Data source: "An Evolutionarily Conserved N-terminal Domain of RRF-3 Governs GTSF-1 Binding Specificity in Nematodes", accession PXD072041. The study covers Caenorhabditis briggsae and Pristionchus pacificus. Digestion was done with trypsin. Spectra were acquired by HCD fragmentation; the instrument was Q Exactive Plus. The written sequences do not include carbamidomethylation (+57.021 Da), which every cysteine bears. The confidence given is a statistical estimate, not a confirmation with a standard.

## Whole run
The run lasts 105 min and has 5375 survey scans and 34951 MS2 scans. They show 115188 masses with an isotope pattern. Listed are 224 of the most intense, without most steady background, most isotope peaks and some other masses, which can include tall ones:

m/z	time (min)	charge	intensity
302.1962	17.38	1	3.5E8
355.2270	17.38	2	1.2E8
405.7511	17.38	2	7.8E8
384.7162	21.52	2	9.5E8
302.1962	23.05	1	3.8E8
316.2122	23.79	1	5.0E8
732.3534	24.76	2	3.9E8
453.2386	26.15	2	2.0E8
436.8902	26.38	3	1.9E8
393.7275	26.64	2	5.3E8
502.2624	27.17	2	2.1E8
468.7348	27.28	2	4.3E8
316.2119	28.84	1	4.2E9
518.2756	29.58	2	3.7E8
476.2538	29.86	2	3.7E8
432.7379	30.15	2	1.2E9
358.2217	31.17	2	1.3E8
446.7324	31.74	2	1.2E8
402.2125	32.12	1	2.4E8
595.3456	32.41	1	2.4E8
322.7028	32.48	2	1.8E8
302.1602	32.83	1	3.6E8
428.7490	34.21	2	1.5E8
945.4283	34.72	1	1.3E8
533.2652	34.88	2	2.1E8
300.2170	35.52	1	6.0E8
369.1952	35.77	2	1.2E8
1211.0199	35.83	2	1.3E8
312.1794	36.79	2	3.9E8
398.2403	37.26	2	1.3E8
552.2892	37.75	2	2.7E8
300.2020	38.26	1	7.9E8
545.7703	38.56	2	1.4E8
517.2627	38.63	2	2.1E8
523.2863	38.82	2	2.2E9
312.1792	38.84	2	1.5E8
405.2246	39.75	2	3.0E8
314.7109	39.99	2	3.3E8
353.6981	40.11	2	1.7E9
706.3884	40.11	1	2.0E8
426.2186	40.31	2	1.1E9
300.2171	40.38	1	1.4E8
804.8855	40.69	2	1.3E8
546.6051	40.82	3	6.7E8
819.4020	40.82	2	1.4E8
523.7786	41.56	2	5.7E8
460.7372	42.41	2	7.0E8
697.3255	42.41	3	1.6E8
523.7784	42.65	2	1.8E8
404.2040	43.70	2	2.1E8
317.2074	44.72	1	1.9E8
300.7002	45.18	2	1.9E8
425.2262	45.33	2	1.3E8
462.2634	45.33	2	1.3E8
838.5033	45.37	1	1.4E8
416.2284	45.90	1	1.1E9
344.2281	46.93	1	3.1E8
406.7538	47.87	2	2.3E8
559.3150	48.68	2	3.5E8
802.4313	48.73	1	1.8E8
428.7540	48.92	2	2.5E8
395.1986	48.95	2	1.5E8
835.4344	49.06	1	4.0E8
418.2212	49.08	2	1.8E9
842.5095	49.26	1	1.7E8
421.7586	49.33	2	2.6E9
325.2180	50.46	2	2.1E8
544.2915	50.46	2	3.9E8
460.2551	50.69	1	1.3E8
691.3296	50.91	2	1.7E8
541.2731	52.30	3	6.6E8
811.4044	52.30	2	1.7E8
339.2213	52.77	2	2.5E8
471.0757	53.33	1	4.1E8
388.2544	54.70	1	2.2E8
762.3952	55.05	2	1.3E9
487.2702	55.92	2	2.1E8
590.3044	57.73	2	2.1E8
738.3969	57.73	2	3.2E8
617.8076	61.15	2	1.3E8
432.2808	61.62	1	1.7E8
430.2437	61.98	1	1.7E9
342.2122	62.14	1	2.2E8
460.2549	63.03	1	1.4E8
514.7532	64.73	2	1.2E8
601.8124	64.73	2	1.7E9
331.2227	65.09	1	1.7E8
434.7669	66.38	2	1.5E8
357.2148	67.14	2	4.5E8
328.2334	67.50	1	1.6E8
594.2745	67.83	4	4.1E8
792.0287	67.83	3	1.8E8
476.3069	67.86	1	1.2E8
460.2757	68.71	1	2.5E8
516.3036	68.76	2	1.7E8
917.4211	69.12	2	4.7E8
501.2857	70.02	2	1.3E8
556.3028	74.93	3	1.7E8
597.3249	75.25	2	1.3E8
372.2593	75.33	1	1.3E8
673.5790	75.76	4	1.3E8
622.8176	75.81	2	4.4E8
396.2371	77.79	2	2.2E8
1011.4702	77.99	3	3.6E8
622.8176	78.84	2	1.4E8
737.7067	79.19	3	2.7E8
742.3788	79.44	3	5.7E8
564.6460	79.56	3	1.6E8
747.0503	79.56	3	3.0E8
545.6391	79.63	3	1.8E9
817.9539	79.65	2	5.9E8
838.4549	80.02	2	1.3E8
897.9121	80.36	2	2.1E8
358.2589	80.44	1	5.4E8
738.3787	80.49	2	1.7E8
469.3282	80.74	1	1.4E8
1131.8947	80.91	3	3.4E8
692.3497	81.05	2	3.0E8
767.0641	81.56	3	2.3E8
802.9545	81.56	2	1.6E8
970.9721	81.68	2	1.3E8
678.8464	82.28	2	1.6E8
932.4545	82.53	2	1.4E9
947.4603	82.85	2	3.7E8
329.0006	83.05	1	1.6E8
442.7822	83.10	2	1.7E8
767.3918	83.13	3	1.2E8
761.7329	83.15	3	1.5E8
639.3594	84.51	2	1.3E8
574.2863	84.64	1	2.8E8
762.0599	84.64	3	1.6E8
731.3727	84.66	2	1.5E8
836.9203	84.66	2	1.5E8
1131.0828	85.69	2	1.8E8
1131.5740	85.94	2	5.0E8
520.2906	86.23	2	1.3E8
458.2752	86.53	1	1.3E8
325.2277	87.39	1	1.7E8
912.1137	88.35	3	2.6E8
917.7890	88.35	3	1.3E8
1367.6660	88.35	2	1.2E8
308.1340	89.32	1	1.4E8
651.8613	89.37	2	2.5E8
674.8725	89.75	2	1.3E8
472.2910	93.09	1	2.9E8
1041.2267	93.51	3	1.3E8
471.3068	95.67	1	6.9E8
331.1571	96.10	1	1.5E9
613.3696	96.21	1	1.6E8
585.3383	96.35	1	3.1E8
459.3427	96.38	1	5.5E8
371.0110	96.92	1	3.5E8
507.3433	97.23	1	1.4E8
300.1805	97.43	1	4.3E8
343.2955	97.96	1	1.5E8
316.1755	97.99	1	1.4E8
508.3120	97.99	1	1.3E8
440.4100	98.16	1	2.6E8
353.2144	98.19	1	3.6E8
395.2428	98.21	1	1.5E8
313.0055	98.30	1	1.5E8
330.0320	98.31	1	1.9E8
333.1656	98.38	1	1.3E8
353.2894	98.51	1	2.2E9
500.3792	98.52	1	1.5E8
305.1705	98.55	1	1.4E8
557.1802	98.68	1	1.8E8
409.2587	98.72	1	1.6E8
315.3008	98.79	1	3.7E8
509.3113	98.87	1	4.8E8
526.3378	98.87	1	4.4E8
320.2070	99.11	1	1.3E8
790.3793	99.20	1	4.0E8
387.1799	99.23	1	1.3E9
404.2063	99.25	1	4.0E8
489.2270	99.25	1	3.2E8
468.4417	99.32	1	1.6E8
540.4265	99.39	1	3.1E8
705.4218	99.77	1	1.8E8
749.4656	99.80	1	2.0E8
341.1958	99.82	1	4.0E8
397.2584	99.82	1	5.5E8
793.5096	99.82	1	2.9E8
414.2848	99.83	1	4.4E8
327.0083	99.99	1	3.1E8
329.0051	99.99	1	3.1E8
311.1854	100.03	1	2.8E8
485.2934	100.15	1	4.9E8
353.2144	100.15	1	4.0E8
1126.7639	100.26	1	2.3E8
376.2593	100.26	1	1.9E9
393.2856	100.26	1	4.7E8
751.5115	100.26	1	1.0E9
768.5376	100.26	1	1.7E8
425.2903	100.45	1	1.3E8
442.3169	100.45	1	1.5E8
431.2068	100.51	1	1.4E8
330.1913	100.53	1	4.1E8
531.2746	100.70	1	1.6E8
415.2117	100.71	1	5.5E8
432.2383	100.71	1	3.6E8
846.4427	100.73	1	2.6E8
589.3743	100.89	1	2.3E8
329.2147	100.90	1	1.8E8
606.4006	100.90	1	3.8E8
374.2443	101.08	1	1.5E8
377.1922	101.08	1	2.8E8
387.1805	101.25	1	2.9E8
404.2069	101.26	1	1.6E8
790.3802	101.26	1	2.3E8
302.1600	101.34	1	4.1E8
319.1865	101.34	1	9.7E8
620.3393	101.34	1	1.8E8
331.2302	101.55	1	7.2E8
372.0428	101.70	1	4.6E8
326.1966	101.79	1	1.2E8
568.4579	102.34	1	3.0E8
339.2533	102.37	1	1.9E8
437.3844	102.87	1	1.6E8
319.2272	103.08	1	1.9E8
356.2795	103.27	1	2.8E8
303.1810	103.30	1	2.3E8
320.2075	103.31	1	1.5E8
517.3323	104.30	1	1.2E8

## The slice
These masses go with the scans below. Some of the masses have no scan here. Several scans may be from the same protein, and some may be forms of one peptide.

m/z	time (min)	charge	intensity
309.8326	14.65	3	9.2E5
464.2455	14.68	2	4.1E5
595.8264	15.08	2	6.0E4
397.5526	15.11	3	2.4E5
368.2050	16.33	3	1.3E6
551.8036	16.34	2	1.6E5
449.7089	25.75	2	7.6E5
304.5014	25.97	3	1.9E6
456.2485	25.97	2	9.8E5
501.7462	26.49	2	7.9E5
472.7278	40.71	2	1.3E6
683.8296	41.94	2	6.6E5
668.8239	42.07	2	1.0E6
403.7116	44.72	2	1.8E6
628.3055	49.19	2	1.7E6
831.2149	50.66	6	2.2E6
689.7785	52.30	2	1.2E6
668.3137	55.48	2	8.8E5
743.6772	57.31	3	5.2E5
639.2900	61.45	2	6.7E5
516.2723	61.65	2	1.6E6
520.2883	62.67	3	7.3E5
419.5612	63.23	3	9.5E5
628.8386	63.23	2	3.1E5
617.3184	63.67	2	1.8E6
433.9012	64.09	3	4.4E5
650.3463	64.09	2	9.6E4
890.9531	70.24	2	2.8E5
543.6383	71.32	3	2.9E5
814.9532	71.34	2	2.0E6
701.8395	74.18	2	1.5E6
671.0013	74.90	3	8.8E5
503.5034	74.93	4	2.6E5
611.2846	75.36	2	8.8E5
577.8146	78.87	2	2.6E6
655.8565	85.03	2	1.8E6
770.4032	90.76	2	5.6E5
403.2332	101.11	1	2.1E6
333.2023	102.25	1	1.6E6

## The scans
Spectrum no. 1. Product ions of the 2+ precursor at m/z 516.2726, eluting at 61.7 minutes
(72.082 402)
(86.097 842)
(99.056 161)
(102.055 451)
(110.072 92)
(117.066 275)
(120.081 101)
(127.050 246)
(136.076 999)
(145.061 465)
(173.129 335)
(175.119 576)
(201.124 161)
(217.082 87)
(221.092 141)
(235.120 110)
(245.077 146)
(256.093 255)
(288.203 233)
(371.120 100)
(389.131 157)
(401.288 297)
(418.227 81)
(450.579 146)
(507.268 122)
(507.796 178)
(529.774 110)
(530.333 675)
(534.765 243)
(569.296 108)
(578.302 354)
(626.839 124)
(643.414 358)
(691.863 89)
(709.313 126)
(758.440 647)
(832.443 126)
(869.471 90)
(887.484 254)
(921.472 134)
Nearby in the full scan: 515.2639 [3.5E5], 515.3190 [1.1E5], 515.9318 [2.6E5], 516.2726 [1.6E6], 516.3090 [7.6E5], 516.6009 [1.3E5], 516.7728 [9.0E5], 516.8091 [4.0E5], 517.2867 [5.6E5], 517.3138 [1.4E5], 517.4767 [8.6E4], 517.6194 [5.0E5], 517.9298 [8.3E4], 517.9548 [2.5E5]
Hits:
- GSEDIELIR	near certain, 99%
Protein: Paraoxonase (WBGene00304914, A0A8R1Z3C0, Pristionchus pacificus)
Annotation: 86.097 L/I immonium; 530.333 y4; 758.440 y6; 175.119 y1; 145.061 b2; 102.055 E immonium; 643.414 y5; 401.288 y3; 117.066 a2; 256.093 b3-H2O; 887.484 y7; 127.050 b2-H2O; 288.203 y2; 389.131 b4; 245.077 int. ED; 507.268 p-H2O 2+; 371.120 b4-H2O; 869.471 y7-H2O; 217.082 int. SE

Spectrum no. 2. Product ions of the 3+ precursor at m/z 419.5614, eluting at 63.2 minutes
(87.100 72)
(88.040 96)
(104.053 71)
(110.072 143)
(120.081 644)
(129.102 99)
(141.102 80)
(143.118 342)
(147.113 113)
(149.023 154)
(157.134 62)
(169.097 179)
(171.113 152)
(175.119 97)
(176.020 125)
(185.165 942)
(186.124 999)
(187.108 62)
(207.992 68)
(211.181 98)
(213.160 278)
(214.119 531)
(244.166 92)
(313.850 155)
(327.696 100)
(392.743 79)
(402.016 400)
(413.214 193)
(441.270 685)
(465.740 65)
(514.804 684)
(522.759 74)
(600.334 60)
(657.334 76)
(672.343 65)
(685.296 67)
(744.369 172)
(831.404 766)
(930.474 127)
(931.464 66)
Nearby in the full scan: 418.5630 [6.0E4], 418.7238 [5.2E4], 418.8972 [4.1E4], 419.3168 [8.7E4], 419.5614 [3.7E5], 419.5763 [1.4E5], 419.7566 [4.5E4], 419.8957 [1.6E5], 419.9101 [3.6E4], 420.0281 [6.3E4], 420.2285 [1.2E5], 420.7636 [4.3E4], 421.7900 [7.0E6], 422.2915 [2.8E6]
Hits:
- IVNVSSMLHEK	near certain, 99%
Protein: Dehydrogenase (WBGene00114628, A0A8R1UHB7, Pristionchus pacificus)
Annotation: 185.165 a2; 831.404 y7; 213.160 b2; 413.214 y3; 744.369 y6; 110.072 H immonium; 930.474 y8; 147.113 y1; 129.102 y1-H2O; 657.334 y5; 522.759 y9 2+; 104.053 M immonium; 465.740 y8 2+; 600.334 b6

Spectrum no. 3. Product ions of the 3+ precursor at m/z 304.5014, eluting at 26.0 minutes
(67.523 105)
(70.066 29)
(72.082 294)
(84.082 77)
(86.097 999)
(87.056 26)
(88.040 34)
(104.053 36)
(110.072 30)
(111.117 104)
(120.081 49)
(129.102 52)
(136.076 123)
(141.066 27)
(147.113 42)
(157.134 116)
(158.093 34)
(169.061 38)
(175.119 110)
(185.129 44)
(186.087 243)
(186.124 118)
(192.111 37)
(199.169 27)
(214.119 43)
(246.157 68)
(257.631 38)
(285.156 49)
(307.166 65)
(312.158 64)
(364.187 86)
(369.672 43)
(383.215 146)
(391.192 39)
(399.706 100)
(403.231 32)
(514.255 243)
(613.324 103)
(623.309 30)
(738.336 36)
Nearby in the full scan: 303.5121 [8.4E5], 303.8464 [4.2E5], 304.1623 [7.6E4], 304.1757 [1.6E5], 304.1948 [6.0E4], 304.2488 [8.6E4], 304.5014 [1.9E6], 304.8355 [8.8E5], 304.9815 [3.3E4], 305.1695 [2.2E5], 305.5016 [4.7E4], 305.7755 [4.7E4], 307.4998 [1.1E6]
Hits:
- LANVMHAR	near certain, 99%
Protein: Dehydrogenase (WBGene00114628, A0A8R1UHB7, Pristionchus pacificus)
Annotation: 86.097 L/I immonium; 72.082 V immonium; 186.087 int. AN; 514.255 y4; 383.215 y3; 186.124 int. NV-CO; 157.134 a2; 175.119 y1; 613.324 y5; 399.706 y7 2+; 364.187 y6 2+; 246.157 y2; 307.166 y5 2+; 285.156 int. ANV; 185.129 b2; 214.119 int. NV; 391.192 y7-NH3 2+; 257.631 y4 2+; 192.111 y3 2+; 104.053 M immonium; 158.093 y1-NH3; 110.072 H immonium; 87.056 N immonium

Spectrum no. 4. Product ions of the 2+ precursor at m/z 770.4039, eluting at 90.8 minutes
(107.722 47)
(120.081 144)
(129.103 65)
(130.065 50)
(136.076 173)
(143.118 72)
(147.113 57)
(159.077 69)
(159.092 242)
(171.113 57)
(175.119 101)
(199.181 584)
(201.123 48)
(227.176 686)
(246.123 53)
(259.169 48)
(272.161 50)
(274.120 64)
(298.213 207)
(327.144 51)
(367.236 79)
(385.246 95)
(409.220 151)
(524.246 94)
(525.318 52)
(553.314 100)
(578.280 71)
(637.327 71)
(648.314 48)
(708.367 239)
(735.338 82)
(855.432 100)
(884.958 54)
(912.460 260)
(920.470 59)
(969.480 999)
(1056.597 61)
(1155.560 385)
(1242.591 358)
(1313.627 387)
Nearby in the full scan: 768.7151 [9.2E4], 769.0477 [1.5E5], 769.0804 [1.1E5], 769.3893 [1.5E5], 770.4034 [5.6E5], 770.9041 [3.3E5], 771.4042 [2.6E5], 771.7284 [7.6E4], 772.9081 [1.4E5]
Hits:
- LLASWGGFALDSFR	near certain, 99%
Protein: Protein transport protein sec16 (WBGene00304603, A0A8R1Z9U8, Pristionchus pacificus)
Annotation: 969.480 y9; 227.176 b2; 199.181 a2; 1313.627 y12; 1155.560 y10; 1242.591 y11; 912.460 y8; 159.092 W immonium; 708.367 y6; 298.213 b3; 409.220 y3; 120.081 F immonium; 175.119 y1; 855.432 y7; 553.314 b5-H2O; 385.246 b4; 524.246 y4; 367.236 b4-H2O; 637.327 y5; 578.280 y10 2+; 159.077 int. AS; 274.120 int. SW; 246.123 int. SW-CO; 272.161 int. LAS; 648.314 y12-H2O 2+

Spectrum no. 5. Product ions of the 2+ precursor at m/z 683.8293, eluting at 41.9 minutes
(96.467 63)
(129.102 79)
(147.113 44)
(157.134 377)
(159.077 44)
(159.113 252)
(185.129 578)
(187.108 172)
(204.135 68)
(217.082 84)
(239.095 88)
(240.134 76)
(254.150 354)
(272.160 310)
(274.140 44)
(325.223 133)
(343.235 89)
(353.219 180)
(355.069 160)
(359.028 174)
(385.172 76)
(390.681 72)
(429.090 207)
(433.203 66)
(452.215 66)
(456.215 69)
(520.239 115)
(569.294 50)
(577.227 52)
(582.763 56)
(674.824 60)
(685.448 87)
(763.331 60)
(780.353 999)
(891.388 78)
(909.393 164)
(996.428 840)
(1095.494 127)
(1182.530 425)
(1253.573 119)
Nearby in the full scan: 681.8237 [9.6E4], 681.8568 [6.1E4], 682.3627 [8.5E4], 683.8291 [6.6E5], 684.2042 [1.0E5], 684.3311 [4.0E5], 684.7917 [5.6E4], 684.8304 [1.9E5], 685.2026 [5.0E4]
Hits:
- IASVSEPYSNDGK	near certain, 99%
Protein: a variant or close relative of Paraoxonase (WBGene00304914, A0A8R1Z3C0, Pristionchus pacificus)
Annotation: 780.353 y7; 996.428 y9; 185.129 b2; 1182.530 y11; 157.134 a2; 254.150 b3-H2O; 272.160 b3; 353.219 b4-H2O; 187.108 y2-NH3; 909.393 y8; 1095.494 y10; 1253.573 y12; 520.239 y5; 217.082 int. SE; 129.102 y1-H2O; 891.388 y8-H2O; 390.681 y7 2+; 204.135 y2; 433.203 y4; 674.824 p-H2O 2+; 763.331 y7-NH3; 582.763 y11-H2O 2+; 577.227 int. PYSND; 569.294 b6-H2O; 274.140 int. SVS; 147.113 y1; 159.077 int. AS

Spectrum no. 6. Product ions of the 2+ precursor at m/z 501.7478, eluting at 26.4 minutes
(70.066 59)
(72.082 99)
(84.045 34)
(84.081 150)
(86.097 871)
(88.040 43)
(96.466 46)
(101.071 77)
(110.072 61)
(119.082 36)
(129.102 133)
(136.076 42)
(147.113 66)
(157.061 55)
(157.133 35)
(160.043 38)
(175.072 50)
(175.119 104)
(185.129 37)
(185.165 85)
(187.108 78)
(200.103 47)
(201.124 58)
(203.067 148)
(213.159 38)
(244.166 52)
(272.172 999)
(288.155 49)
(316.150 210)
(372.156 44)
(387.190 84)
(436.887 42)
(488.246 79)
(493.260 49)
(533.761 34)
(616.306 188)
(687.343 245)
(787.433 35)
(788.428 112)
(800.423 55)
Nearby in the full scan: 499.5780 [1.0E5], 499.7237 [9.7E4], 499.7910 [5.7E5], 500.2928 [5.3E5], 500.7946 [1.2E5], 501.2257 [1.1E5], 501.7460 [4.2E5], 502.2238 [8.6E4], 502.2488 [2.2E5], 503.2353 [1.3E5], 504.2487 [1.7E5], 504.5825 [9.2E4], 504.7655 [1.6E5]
Hits:
- SDLAQTDPR	near certain, 99%
Protein: Protein transport protein sec16 (WBGene00304603, A0A8R1Z9U8, Pristionchus pacificus)
Annotation: 272.172 y2; 86.097 L/I immonium; 687.343 y6; 316.150 b3; 203.067 b2; 175.119 y1; 387.190 b4; 488.246 y4; 101.071 Q immonium; 70.066 P immonium; 800.423 y7; 175.072 a2; 288.155 a3; 200.103 int. AQ; 88.040 D immonium; 185.129 int. LA; 157.133 int. LA-CO; 84.045 Q-NH3 immonium

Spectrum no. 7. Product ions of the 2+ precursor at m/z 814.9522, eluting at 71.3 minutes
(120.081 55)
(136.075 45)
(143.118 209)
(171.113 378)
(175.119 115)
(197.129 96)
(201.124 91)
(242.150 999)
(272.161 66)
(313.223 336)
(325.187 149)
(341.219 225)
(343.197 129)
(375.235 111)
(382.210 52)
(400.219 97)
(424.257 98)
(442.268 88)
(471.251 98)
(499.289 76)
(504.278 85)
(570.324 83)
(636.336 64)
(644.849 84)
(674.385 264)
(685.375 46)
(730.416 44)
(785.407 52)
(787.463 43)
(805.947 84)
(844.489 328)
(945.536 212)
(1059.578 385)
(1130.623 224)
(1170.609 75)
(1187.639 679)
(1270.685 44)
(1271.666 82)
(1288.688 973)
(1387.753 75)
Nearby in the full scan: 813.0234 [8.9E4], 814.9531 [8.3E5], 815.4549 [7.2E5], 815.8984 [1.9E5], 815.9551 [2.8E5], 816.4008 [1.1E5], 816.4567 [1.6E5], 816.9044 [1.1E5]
Hits:
- VAAVTGANTGLGLETVR	near certain, 99%
Protein: Dehydrogenase (WBGene00114628, A0A8R1UHB7, Pristionchus pacificus)
Annotation: 242.150 b3; 1288.688 y13; 1187.639 y12; 1059.578 y10; 171.113 b2; 313.223 a4; 844.489 y8; 674.385 y6; 341.219 b4; 1130.623 y11; 945.536 y9; 143.118 a2; 343.197 int. AAVT; 175.119 y1; 375.235 y3; 424.257 b5-H2O; 201.124 int. VT; 442.268 b5; 504.278 y4; 644.849 y13 2+; 805.947 p-H2O 2+; 570.324 b7; 1271.666 y13-NH3; 499.289 b6; 1170.609 y12-NH3; 1387.753 y14; 272.161 int. AVT; 636.336 y13-NH3 2+; 685.375 y14-H2O 2+; 1270.685 y13-H2O; 787.463 y7

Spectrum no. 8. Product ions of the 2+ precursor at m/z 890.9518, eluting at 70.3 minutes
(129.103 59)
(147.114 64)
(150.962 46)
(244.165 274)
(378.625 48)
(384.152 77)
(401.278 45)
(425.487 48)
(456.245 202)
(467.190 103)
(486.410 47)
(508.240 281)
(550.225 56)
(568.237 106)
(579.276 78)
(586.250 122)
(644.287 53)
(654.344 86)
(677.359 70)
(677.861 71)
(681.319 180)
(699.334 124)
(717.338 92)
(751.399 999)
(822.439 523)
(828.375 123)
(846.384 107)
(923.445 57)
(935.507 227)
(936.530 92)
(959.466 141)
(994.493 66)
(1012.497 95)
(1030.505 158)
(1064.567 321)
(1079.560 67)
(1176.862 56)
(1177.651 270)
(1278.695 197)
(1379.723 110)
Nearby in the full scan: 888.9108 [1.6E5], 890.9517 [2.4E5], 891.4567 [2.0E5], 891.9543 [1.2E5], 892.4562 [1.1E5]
Hits:
- EGGGTTTLEIAPPTPDPK	near certain, 99%
Protein: Protein transport protein sec16 (WBGene00304603, A0A8R1Z9U8, Pristionchus pacificus)
Annotation: 751.399 y7; 822.439 y8; 1064.567 y10; 508.240 int. PPTPD; 244.165 y2; 1177.651 y11; 935.507 y9; 456.245 y4; 1278.695 y12; 1030.505 b11; 959.466 b10; 699.334 b8-H2O; 828.375 b9-H2O; 586.250 b7-H2O; 1379.723 y13; 846.384 b9; 1012.497 b11-H2O; 717.338 b8; 654.344 y6; 384.152 b5-H2O; 147.114 y1; 129.103 y1-H2O

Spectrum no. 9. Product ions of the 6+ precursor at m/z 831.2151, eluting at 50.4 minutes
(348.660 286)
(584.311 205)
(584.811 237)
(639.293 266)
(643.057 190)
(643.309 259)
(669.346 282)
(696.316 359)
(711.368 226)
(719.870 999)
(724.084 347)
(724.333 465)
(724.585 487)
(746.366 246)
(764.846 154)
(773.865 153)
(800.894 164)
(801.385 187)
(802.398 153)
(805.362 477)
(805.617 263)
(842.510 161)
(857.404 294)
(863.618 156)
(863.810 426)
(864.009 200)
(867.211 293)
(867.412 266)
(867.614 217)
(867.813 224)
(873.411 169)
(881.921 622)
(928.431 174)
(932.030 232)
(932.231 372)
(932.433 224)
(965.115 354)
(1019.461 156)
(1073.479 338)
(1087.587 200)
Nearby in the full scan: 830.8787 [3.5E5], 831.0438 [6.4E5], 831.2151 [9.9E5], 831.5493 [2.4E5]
Hits: unknown

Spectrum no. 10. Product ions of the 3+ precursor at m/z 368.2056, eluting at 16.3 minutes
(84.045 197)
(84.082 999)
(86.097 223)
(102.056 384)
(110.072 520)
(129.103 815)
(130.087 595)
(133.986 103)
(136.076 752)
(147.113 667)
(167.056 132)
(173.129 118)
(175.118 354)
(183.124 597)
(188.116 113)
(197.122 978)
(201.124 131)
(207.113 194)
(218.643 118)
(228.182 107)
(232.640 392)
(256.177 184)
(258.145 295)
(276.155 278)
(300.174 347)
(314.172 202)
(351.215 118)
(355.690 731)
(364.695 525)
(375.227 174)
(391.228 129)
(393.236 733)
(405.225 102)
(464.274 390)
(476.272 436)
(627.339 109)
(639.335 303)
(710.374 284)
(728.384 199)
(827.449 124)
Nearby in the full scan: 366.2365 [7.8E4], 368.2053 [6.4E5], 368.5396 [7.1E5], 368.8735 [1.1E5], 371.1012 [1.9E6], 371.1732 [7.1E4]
Hits:
- RVHAYTVEK	near certain, 99%
Protein: Paraoxonase (WBGene00304914, A0A8R1Z3C0, Pristionchus pacificus)
Annotation: 84.082 K-NH3 immonium; 197.122 b3 2+; 129.103 y1-H2O; 136.076 Y immonium; 393.236 b3; 355.690 y6 2+; 147.113 y1; 130.087 y1-NH3; 364.695 b6 2+; 110.072 H immonium; 476.272 y4; 232.640 b4 2+; 464.274 b4; 102.056 E immonium; 639.335 y5; 258.145 y2-H2O; 710.374 y6; 276.155 y2; 314.172 b5 2+; 728.384 b6; 84.045 E-H2O immonium; 256.177 b2; 375.227 y3; 201.124 int. TV; 827.449 b7; 173.129 int. TV-CO; 188.116 y3 2+; 627.339 b5; 228.182 a2; 405.225 b7-H2O 2+

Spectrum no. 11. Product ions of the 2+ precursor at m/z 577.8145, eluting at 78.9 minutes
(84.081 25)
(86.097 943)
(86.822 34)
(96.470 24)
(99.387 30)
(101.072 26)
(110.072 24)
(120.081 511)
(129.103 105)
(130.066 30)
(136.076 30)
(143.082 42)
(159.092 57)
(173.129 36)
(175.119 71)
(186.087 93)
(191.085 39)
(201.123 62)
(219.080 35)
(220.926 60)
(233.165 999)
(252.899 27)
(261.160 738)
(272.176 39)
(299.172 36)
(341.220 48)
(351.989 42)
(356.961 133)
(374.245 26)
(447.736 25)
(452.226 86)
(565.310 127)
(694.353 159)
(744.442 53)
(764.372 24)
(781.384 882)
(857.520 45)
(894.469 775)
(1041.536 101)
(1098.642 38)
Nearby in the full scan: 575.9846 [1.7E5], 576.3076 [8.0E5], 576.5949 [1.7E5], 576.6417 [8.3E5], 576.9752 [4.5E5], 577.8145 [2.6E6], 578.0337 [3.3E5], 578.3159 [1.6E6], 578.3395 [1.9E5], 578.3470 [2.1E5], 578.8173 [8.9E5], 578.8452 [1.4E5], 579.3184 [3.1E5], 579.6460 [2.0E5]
Hits:
- LFISEINYR	near certain, 99%
Protein: Paraoxonase (WBGene00304914, A0A8R1Z3C0, Pristionchus pacificus)
Annotation: 233.165 a2; 86.097 L/I immonium; 781.384 y6; 894.469 y7; 261.160 b2; 120.081 F immonium; 694.353 y5; 565.310 y4; 1041.536 y8; 452.226 y3; 175.119 y1; 201.123 int. IS; 173.129 int. IS-CO; 136.076 Y immonium; 374.245 b3; 447.736 y7 2+

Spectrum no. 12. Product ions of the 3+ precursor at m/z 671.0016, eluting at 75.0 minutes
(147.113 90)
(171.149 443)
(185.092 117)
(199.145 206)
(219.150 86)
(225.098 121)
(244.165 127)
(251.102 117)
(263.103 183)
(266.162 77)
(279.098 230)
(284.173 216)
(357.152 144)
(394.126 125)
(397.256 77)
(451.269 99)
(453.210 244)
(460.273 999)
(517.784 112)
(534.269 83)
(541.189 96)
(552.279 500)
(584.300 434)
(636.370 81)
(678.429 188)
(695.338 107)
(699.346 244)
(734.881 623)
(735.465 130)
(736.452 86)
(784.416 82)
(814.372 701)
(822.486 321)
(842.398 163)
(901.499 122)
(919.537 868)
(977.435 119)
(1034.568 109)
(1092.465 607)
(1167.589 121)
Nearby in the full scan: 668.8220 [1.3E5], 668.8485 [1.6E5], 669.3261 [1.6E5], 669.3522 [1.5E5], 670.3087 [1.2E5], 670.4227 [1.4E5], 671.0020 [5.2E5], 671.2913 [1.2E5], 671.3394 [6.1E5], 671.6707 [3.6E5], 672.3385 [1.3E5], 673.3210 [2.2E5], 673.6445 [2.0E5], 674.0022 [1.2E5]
Hits:
- HSVEVFDYDPSGPALIHK	near certain, 99%
Protein: Paraoxonase (WBGene00304914, A0A8R1Z3C0, Pristionchus pacificus)
Annotation: 460.273 y9 2+; 919.537 y9; 814.372 b7; 1092.465 b9; 552.279 b5; 822.486 y8; 699.346 b6; 453.210 b4; 279.098 int. DY; 284.173 y2; 678.429 y6; 263.103 int. FD; 394.126 int. DYD; 225.098 b2; 977.435 b8; 185.092 int. PS; 251.102 int. DY-CO; 517.784 y10 2+; 1034.568 y10; 451.269 y9-H2O 2+; 147.113 y1; 534.269 b5-H2O; 266.162 y2-H2O; 397.256 y3

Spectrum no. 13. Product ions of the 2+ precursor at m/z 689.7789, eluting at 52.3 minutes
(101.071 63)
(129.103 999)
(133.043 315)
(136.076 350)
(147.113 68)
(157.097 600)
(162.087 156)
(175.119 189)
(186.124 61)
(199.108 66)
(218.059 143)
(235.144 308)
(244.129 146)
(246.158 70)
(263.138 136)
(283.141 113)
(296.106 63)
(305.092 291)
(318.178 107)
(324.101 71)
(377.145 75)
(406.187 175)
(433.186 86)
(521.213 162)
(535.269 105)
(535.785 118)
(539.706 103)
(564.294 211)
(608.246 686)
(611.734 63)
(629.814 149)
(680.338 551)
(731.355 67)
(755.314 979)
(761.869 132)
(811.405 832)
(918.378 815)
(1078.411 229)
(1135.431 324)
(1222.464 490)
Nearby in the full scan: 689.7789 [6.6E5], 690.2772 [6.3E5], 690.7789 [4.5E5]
Hits:
- GVSGCYFSDCAR	near certain, 99%
Protein: Dehydrogenase (WBGene00114628, A0A8R1UHB7, Pristionchus pacificus)
Annotation: 129.103 a2; 755.314 y6; 918.378 y7; 608.246 y5; 157.097 b2; 1222.464 y10; 136.076 Y immonium; 1135.431 y9; 133.043 C(cam) immonium; 305.092 int. SGC; 1078.411 y8; 175.119 y1; 406.187 y3; 521.213 y4; 244.129 b3; 218.059 int. GC; 283.141 b4-H2O; 539.706 y8 2+; 324.101 int. CY; 246.158 y2; 296.106 int. CY-CO; 611.734 y10 2+

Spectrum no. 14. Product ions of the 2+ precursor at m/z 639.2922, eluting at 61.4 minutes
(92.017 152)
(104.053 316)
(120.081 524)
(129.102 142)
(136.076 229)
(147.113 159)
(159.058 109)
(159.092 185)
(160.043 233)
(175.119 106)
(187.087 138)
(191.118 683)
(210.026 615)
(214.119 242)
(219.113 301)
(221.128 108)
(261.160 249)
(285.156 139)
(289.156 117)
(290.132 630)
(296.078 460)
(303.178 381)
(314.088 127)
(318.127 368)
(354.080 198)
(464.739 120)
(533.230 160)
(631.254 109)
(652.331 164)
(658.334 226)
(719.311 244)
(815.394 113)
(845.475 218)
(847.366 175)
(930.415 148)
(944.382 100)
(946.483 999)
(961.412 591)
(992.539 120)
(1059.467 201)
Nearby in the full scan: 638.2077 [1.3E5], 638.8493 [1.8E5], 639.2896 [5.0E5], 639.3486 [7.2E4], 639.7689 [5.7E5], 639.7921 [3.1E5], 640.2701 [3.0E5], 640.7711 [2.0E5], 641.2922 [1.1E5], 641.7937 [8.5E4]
Hits:
- AFEDYN(deam)GGIYK	likely, 70%
Protein: cathepsin X (WBGene00277390, A0A2A6CAG4, Pristionchus pacificus), if the peptide is right
Annotation: 191.118 a2; 120.081 F immonium; 219.113 b2; 136.076 Y immonium; 1059.467 y9; 652.331 y6; 147.113 y1; 930.415 y8; 129.102 y1-H2O; 815.394 y7

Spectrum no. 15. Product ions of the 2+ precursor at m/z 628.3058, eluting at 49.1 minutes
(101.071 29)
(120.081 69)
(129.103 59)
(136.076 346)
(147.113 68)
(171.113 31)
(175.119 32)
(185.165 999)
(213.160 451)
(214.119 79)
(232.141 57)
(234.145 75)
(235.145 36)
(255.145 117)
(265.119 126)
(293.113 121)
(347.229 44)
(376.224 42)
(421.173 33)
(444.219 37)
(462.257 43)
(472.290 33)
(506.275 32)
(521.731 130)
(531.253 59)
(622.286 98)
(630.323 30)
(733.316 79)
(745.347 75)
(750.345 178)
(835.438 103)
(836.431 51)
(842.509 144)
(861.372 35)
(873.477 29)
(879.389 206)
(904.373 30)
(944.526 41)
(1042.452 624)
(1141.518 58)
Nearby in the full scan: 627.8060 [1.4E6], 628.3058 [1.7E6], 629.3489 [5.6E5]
Hits:
- LVYEQCDLSK selected as M+1	near certain, 99%
Protein: Dehydrogenase (WBGene00114628, A0A8R1UHB7, Pristionchus pacificus)
Annotation: 185.165 a2; 1042.452 y8; 213.160 b2; 136.076 Y immonium; 879.389 y7; 750.345 y6; 521.731 y8 2+; 265.119 int. YE-CO; 293.113 int. YE; 622.286 y5; 733.316 y6-NH3; 234.145 y2; 147.113 y1; 129.103 y1-H2O; 1141.518 y9; 347.229 y3; 462.257 y4; 376.224 b3; 861.372 y7-H2O; 421.173 int. YEQ; 101.071 Q immonium

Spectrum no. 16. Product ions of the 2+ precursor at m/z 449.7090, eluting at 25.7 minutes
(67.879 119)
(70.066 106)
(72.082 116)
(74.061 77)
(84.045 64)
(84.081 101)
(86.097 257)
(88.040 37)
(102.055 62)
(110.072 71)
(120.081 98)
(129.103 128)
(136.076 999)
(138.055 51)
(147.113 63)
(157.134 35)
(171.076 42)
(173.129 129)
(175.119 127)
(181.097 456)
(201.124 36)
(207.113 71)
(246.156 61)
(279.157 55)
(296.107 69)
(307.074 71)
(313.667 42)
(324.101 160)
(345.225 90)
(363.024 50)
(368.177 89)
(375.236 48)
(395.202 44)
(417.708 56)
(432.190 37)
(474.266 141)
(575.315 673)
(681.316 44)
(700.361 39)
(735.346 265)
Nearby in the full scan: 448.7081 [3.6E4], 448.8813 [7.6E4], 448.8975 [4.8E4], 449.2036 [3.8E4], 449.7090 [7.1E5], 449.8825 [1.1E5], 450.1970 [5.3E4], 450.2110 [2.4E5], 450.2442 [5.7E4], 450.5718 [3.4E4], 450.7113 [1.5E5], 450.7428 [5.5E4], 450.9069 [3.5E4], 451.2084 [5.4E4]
Hits:
- YCTEVAR	near certain, 99%
Protein: Protein transport protein sec16 (WBGene00304603, A0A8R1Z9U8, Pristionchus pacificus)
Annotation: 136.076 Y immonium; 575.315 y5; 735.346 y6; 324.101 b2; 474.266 y4; 175.119 y1; 72.082 V immonium; 345.225 y3; 368.177 y6 2+; 74.061 T immonium; 296.107 a2; 84.045 E-H2O immonium; 102.055 E immonium; 246.156 y2; 279.157 y5-H2O 2+

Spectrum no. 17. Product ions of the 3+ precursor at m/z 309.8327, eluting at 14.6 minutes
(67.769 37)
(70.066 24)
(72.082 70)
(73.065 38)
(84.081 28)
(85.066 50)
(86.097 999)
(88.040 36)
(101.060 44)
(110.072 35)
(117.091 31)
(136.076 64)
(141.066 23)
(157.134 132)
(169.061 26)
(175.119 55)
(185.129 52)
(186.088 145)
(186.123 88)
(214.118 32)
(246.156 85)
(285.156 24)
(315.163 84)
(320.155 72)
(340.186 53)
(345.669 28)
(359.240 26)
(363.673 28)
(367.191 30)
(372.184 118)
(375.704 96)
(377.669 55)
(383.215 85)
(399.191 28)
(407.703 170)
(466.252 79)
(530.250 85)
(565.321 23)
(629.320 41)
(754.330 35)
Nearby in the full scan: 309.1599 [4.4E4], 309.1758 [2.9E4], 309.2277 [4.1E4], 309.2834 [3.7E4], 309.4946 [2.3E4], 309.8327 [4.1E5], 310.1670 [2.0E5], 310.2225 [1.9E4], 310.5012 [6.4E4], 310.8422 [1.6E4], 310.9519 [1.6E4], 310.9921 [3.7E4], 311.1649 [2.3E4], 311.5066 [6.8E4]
Against scan 3, the neutral mass is about 15.99 Da heavier. The peaks in common include scan 3's b2, y1, y2 and y3. Shifted by that mass, divided by the ion's charge: scan 3's y4 to 530.250, y5 to 629.320, y5 2+ to 315.163, y6 2+ to 372.184, y7 2+ to 407.703.
Hits:
- LANVM(ox)HAR	near certain, 99%
Protein: Dehydrogenase (WBGene00114628, A0A8R1UHB7, Pristionchus pacificus)
Annotation: 86.097 L/I immonium; 407.703 y7 2+; 186.088 int. AN; 157.134 a2; 372.184 y6 2+; 375.704 y7-CH4SO 2+; 186.123 int. NV-CO; 383.215 y3; 246.156 y2; 530.250 y4; 315.163 y5 2+; 466.252 y4-CH4SO; 72.082 V immonium; 175.119 y1; 340.186 y6-CH4SO 2+; 185.129 b2; 629.320 y5; 110.072 H immonium; 214.118 int. NV; 399.191 y7-NH3 2+; 363.673 y6-NH3 2+; 285.156 int. ANV; 565.321 y5-CH4SO

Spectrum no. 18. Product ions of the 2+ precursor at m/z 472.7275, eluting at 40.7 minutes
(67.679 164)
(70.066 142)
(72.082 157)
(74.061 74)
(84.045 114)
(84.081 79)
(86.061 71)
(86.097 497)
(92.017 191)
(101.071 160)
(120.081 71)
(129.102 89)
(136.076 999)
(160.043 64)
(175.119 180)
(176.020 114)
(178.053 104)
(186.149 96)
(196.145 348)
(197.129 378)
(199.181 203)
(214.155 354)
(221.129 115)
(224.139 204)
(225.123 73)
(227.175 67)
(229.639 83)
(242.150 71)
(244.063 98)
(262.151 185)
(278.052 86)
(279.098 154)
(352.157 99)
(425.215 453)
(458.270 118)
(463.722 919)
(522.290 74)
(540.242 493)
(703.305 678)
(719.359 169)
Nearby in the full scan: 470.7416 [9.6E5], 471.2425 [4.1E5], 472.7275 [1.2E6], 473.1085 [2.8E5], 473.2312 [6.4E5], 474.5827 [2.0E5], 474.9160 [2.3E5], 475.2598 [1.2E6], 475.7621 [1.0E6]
Hits:
- QLYDYSR	near certain, 99%
Protein: Dehydrogenase (WBGene00114628, A0A8R1UHB7, Pristionchus pacificus)
Annotation: 136.076 Y immonium; 463.722 p-H2O 2+; 703.305 y5; 86.097 L/I immonium; 540.242 y4; 425.215 y3; 214.155 a2; 224.139 b2-H2O; 262.151 y2; 175.119 y1; 101.071 a1; 279.098 int. YD; 84.045 Q-NH3 immonium; 352.157 y5 2+; 225.123 b2-NH3; 242.150 b2

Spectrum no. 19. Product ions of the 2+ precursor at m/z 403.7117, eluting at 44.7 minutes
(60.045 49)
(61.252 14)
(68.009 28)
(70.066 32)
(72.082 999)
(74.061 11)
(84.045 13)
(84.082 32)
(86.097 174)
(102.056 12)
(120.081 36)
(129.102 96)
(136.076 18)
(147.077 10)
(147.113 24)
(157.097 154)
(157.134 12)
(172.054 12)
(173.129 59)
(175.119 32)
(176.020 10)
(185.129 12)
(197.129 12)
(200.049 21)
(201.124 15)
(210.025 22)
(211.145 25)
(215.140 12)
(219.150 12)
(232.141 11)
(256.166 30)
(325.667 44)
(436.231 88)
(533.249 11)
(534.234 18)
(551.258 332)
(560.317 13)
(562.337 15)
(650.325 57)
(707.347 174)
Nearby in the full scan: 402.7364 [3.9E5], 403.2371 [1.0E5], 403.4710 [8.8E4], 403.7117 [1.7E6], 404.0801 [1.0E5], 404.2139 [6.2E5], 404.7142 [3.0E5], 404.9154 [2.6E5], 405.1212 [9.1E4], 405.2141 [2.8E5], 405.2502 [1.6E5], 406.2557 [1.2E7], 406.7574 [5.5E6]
Hits: no peptide assigned

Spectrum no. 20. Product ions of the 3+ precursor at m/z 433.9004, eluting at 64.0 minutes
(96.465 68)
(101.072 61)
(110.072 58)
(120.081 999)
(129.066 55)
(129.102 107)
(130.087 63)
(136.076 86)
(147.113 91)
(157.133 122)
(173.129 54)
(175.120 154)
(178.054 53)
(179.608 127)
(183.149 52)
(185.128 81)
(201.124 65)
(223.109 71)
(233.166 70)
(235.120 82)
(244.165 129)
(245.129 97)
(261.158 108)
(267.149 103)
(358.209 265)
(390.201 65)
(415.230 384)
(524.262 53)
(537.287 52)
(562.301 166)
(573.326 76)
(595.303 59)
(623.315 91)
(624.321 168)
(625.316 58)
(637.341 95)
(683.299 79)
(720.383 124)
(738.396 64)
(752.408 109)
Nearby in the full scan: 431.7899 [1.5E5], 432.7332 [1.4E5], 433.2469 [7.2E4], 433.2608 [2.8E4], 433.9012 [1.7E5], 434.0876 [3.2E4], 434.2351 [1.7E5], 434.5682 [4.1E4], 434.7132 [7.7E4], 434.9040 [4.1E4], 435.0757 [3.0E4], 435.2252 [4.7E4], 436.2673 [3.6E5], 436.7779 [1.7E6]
Hits:
- LPHAFATFGPGGK	near certain, 99%
Protein: Protein transport protein sec16 (WBGene00304603, A0A8R1Z9U8, Pristionchus pacificus)
Annotation: 120.081 F immonium; 415.230 y5; 358.209 y4; 562.301 y6; 179.608 y4 2+; 720.383 b7-H2O; 261.158 y3; 129.102 y1-H2O; 637.341 b6; 147.113 y1; 235.120 int. PH; 738.396 b7; 130.087 y1-NH3; 110.072 H immonium; 524.262 int. PHAFA; 183.149 a2

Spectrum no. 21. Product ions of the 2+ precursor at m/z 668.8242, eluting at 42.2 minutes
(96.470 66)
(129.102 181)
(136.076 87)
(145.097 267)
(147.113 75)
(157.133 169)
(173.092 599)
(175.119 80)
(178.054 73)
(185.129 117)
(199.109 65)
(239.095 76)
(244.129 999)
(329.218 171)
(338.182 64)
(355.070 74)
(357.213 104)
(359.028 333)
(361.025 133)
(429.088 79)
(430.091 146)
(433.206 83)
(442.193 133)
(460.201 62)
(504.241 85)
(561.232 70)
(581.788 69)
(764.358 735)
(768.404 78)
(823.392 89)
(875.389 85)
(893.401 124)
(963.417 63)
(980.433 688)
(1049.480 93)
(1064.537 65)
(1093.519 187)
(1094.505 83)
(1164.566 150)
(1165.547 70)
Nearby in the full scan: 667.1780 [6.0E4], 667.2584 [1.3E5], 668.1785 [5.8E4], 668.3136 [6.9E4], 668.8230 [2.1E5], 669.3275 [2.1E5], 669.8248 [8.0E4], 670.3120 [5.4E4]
Hits:
- TAAISEPYANDGK	near certain, 99%
Protein: Paraoxonase (WBGene00304914, A0A8R1Z3C0, Pristionchus pacificus)
Annotation: 244.129 b3; 764.358 y7; 980.433 y9; 173.092 b2; 145.097 a2; 1093.519 y10; 129.102 y1-H2O; 329.218 a4; 157.133 int. AI-CO; 893.401 y8; 185.129 int. AI; 357.213 b4; 136.076 Y immonium; 875.389 y8-H2O; 504.241 y5; 433.206 y4; 147.113 y1; 561.232 int. PYAND

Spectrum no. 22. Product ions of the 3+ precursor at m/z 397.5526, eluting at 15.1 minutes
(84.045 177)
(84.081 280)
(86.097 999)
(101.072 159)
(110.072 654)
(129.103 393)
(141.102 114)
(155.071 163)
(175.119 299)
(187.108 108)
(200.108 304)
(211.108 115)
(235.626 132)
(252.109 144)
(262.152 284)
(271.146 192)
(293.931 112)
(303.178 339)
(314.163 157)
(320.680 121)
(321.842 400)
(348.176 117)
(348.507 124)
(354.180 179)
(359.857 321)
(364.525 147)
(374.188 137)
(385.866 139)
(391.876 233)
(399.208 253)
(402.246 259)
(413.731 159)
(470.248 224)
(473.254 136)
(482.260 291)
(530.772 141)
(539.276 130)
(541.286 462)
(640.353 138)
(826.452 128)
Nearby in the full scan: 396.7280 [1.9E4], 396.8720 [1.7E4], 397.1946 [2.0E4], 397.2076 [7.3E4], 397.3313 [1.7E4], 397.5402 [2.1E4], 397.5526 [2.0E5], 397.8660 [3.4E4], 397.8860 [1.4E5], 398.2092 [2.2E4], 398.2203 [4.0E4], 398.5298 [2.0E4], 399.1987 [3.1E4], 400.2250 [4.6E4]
Hits:
- INHSVVAAHSR	near certain, 99%
Protein: Protein transport protein sec16 (WBGene00304603, A0A8R1Z9U8, Pristionchus pacificus)
Annotation: 86.097 L/I immonium; 110.072 H immonium; 541.286 y5; 321.842 y9 3+; 359.857 y10 3+; 200.108 y3 2+; 175.119 y1; 482.260 y9 2+; 262.152 y2; 399.208 y3; 391.876 p-NH3 3+; 470.248 y4; 271.146 y5 2+; 413.731 y8 2+; 252.109 int. NH; 530.772 y10-NH3 2+; 640.353 y6; 473.254 y9-H2O 2+; 235.626 y4 2+; 539.276 y10 2+; 826.452 y8; 320.680 y6 2+; 211.108 b2-NH3; 187.108 int. SV

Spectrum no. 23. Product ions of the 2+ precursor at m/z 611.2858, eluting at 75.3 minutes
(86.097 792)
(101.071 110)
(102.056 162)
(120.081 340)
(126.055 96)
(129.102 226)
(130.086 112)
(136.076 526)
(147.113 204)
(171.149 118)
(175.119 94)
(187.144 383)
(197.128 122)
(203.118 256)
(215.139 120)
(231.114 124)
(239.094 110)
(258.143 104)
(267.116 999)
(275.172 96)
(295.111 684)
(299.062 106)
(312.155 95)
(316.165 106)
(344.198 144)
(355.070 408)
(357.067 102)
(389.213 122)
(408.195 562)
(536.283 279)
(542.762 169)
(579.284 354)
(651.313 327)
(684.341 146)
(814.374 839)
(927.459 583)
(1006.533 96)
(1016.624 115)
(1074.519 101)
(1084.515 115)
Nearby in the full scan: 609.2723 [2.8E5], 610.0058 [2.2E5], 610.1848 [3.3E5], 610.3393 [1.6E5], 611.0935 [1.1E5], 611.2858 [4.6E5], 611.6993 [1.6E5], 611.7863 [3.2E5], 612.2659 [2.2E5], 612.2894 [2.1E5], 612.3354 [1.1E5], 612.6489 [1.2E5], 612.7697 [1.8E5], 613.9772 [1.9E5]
Hits:
- M(ox)FLYDFNQK	near certain, 99%
Protein: Paraoxonase (WBGene00304914, A0A8R1Z3C0, Pristionchus pacificus)
Annotation: 267.116 a2; 814.374 y6; 86.097 L/I immonium; 295.111 b2; 927.459 y7; 408.195 b3; 136.076 Y immonium; 579.284 p-CH4SO 2+; 120.081 F immonium; 651.313 y5; 536.283 y4; 129.102 y1-H2O; 147.113 y1; 344.198 b3-CH4SO; 231.114 b2-CH4SO; 389.213 y3; 130.086 y1-NH3; 101.071 Q immonium; 258.143 y2-NH3; 1074.519 y8; 275.172 y2

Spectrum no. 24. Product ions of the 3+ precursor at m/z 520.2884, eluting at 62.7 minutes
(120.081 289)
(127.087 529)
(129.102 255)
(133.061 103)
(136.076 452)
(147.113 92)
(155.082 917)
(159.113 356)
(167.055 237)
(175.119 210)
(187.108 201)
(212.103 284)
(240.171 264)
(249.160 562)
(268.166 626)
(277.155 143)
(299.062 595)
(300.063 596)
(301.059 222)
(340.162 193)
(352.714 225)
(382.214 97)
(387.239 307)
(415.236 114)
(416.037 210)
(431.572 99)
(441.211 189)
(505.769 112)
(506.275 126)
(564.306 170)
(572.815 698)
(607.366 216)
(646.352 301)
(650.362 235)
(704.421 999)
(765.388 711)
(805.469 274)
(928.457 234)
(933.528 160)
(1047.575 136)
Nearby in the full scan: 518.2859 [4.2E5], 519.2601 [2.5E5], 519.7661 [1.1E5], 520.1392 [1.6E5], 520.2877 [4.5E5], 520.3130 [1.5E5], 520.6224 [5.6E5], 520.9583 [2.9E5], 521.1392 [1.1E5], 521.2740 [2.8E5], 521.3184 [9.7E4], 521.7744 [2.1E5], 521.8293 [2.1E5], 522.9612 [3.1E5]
Hits:
- GPLFPNQTPPHVVR	near certain, 99%
Protein: Protein transport protein sec16 (WBGene00304603, A0A8R1Z9U8, Pristionchus pacificus)
Annotation: 704.421 y6; 155.082 b2; 572.815 y10 2+; 268.166 b3; 127.087 a2; 387.239 a4; 646.352 y11 2+; 120.081 F immonium; 212.103 int. PN; 805.469 y7; 240.171 a3; 352.714 y6 2+; 607.366 y5; 175.119 y1; 340.162 int. PNQ; 441.211 int. PNQT; 564.306 y10-NH3 2+; 933.528 y8; 1047.575 y9; 415.236 b4

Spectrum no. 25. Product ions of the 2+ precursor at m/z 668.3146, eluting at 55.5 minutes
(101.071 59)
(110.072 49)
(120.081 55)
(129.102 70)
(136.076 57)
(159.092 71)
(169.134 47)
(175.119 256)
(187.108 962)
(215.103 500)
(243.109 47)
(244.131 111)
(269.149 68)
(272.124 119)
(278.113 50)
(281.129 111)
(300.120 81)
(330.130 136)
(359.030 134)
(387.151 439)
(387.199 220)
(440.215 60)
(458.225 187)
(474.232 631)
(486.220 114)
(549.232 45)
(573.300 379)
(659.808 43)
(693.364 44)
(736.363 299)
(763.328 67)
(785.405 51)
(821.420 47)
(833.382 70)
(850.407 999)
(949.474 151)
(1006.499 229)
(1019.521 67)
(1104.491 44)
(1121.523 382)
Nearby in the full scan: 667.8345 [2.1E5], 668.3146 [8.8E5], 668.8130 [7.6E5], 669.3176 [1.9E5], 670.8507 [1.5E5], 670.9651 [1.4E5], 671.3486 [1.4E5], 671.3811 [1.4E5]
Hits:
- DVDGVNYVSPDR	near certain, 99%
Protein: cathepsin X (WBGene00277390, A0A2A6CAG4, Pristionchus pacificus)
Annotation: 850.407 y7; 187.108 a2; 474.232 y4; 215.103 b2; 387.151 b4; 1121.523 y10; 573.300 y5; 736.363 y6; 175.119 y1; 1006.499 y9; 387.199 y3; 458.225 a5; 949.474 y8; 330.130 b3; 272.124 int. VDG; 486.220 b5; 300.120 int. SPD; 833.382 y7-NH3; 763.328 b7; 136.076 Y immonium; 278.113 int. NY; 1104.491 y10-NH3

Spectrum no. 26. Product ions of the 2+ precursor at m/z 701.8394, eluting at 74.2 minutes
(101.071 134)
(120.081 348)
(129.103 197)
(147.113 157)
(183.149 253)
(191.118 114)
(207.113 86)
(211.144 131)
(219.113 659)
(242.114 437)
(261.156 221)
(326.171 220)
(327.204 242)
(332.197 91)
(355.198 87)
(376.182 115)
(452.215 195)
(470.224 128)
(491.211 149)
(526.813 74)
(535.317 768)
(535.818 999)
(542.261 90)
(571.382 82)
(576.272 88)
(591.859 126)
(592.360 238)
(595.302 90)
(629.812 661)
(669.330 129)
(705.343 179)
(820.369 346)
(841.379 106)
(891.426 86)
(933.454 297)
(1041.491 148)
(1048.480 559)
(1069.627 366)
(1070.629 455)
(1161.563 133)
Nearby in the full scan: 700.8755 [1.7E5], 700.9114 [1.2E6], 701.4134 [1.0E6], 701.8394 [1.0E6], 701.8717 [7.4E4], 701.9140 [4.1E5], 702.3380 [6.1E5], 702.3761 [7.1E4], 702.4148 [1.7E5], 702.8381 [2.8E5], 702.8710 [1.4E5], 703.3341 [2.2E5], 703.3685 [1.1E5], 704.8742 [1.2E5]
Hits:
- SGPLDLDTIDDNK	near certain, 99%
Protein: Dehydrogenase (WBGene00114628, A0A8R1UHB7, Pristionchus pacificus)
Annotation: 629.812 y11 2+; 1048.480 y9; 242.114 b3; 820.369 y7; 933.454 y8; 327.204 a4; 261.156 y2; 326.171 int. PLD; 129.103 y1-H2O; 452.215 b5-H2O; 705.343 y6; 147.113 y1; 491.211 y4; 1161.563 y10; 470.224 b5; 376.182 y3; 355.198 b4

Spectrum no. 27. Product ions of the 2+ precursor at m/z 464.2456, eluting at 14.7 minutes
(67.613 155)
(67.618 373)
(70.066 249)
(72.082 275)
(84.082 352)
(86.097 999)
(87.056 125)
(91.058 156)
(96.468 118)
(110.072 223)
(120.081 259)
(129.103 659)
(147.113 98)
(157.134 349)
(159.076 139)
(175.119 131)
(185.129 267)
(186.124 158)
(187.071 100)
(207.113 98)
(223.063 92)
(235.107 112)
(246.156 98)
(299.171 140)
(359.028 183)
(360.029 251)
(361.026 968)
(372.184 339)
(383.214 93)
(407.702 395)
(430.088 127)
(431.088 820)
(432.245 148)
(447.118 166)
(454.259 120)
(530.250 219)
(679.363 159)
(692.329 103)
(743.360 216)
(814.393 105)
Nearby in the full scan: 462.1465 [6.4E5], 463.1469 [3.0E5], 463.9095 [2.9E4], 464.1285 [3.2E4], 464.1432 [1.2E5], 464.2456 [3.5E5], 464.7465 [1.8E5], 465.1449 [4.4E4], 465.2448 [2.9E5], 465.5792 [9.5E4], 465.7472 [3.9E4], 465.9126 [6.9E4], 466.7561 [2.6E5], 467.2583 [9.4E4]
Same neutral mass as scan 17, at another charge and at about the same time. Recurring here: scan 17's b2, y1, y2, y3, y4, y6 2+ and y7 2+.
Hits:
- LANVM(ox)HAR	near certain, 99%
Protein: Dehydrogenase (WBGene00114628, A0A8R1UHB7, Pristionchus pacificus)
Annotation: 86.097 L/I immonium; 407.702 y7 2+; 157.134 a2; 372.184 y6 2+; 72.082 V immonium; 185.129 b2; 110.072 H immonium; 530.250 y4; 743.360 y6; 679.363 y6-CH4SO; 432.245 p-CH4SO 2+; 299.171 b3; 175.119 y1; 87.056 N immonium; 814.393 y7; 246.156 y2; 383.214 y3

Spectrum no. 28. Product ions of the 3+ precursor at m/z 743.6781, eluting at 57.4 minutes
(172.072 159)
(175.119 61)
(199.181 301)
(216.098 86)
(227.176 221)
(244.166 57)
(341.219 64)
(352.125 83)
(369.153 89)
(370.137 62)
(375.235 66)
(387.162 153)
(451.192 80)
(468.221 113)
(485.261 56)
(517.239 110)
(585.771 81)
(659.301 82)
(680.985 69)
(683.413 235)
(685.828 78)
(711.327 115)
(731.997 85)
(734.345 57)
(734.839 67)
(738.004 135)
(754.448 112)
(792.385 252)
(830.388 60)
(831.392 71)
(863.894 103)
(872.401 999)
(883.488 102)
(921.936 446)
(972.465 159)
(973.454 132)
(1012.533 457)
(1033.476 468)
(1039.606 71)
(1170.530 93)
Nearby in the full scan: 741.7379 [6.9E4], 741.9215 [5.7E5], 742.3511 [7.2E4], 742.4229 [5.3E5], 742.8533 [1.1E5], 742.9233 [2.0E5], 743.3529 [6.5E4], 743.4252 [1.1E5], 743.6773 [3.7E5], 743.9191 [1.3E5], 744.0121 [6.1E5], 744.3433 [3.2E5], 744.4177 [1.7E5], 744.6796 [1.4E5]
Hits:
- GNNTVCVNSLHPGACASDLSR	near certain, 99%
Protein: Dehydrogenase (WBGene00114628, A0A8R1UHB7, Pristionchus pacificus)
Annotation: 872.401 y16 2+; 1033.476 y10; 921.936 y17 2+; 792.385 y15 2+; 972.465 y18 2+; 172.072 b2; 387.162 b4; 738.004 p-NH3 3+; 711.327 b14 2+; 468.221 b5-H2O; 517.239 y10 2+; 863.894 y16-NH3 2+; 1170.530 y11; 369.153 b4-H2O; 216.098 int. NT; 585.771 y11 2+; 685.828 y13 2+; 375.235 y3; 370.137 b4-NH3; 175.119 y1

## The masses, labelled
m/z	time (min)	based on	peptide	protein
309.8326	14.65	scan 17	LANVM(ox)HAR	Dehydrogenase (A0A8R1UHB7)
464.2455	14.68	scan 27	LANVM(ox)HAR	Dehydrogenase (A0A8R1UHB7)
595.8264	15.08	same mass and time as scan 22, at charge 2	INHSVVAAHSR	Protein transport protein sec16 (A0A8R1Z9U8)
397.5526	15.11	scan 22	INHSVVAAHSR	Protein transport protein sec16 (A0A8R1Z9U8)
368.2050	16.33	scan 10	RVHAYTVEK	Paraoxonase (A0A8R1Z3C0)
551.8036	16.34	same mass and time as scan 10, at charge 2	RVHAYTVEK	Paraoxonase (A0A8R1Z3C0)
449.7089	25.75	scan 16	YCTEVAR	Protein transport protein sec16 (A0A8R1Z9U8)
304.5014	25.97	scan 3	LANVMHAR	Dehydrogenase (A0A8R1UHB7)
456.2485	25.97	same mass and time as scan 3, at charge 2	LANVMHAR	Dehydrogenase (A0A8R1UHB7)
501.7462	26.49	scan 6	SDLAQTDPR	Protein transport protein sec16 (A0A8R1Z9U8)
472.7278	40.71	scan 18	QLYDYSR	Dehydrogenase (A0A8R1UHB7)
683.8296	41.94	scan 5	IASVSEPYSNDGK	a variant or close relative of Paraoxonase (A0A8R1Z3C0)
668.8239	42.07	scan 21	TAAISEPYANDGK	Paraoxonase (A0A8R1Z3C0)
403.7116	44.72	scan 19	unassigned	-
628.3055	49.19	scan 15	LVYEQCDLSK selected as M+1	Dehydrogenase (A0A8R1UHB7)
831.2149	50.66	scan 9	unassigned	-
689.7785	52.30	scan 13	GVSGCYFSDCAR	Dehydrogenase (A0A8R1UHB7)
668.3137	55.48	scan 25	DVDGVNYVSPDR	cathepsin X (A0A2A6CAG4)
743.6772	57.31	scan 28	GNNTVCVNSLHPGACASDLSR	Dehydrogenase (A0A8R1UHB7)
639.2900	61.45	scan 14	AFEDYN(deam)GGIYK (uncertain)	cathepsin X (A0A2A6CAG4), if the peptide is right
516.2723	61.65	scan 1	GSEDIELIR	Paraoxonase (A0A8R1Z3C0)
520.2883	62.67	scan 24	GPLFPNQTPPHVVR	Protein transport protein sec16 (A0A8R1Z9U8)
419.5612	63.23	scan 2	IVNVSSMLHEK	Dehydrogenase (A0A8R1UHB7)
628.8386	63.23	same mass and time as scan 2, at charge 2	IVNVSSMLHEK	Dehydrogenase (A0A8R1UHB7)
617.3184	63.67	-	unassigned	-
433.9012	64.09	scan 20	LPHAFATFGPGGK	Protein transport protein sec16 (A0A8R1Z9U8)
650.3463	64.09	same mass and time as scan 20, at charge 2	LPHAFATFGPGGK	Protein transport protein sec16 (A0A8R1Z9U8)
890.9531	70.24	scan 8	EGGGTTTLEIAPPTPDPK	Protein transport protein sec16 (A0A8R1Z9U8)
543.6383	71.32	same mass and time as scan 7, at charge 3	VAAVTGANTGLGLETVR	Dehydrogenase (A0A8R1UHB7)
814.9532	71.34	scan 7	VAAVTGANTGLGLETVR	Dehydrogenase (A0A8R1UHB7)
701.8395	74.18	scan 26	SGPLDLDTIDDNK	Dehydrogenase (A0A8R1UHB7)
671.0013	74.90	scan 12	HSVEVFDYDPSGPALIHK	Paraoxonase (A0A8R1Z3C0)
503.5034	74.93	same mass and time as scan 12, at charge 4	HSVEVFDYDPSGPALIHK	Paraoxonase (A0A8R1Z3C0)
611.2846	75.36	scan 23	M(ox)FLYDFNQK	Paraoxonase (A0A8R1Z3C0)
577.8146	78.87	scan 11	LFISEINYR	Paraoxonase (A0A8R1Z3C0)
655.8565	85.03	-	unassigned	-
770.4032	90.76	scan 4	LLASWGGFALDSFR	Protein transport protein sec16 (A0A8R1Z9U8)
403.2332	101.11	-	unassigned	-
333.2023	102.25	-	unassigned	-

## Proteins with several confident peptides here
- Scans 1, 5, 10, 11, 12, 21 and 23: 7 peptides of Paraoxonase (WBGene00304914, A0A8R1Z3C0, Pristionchus pacificus) or of its close relatives.
- Scans 2, 3, 7, 13, 15, 17, 18, 26, 27 and 28: 8 peptides of Dehydrogenase (WBGene00114628, A0A8R1UHB7, Pristionchus pacificus). These scans cover residues 48-64, 100-109, 179-202, 215-222, 232-252, 291-302 and 317-323 of its 329 residues.
- Scans 4, 6, 8, 16, 20, 22 and 24: 7 peptides of Protein transport protein sec16 (WBGene00304603, A0A8R1Z9U8, Pristionchus pacificus). These scans cover residues 720-730, 934-946, 985-998, 1011-1019, 1065-1082 and 1300-1320 of its 1798 residues.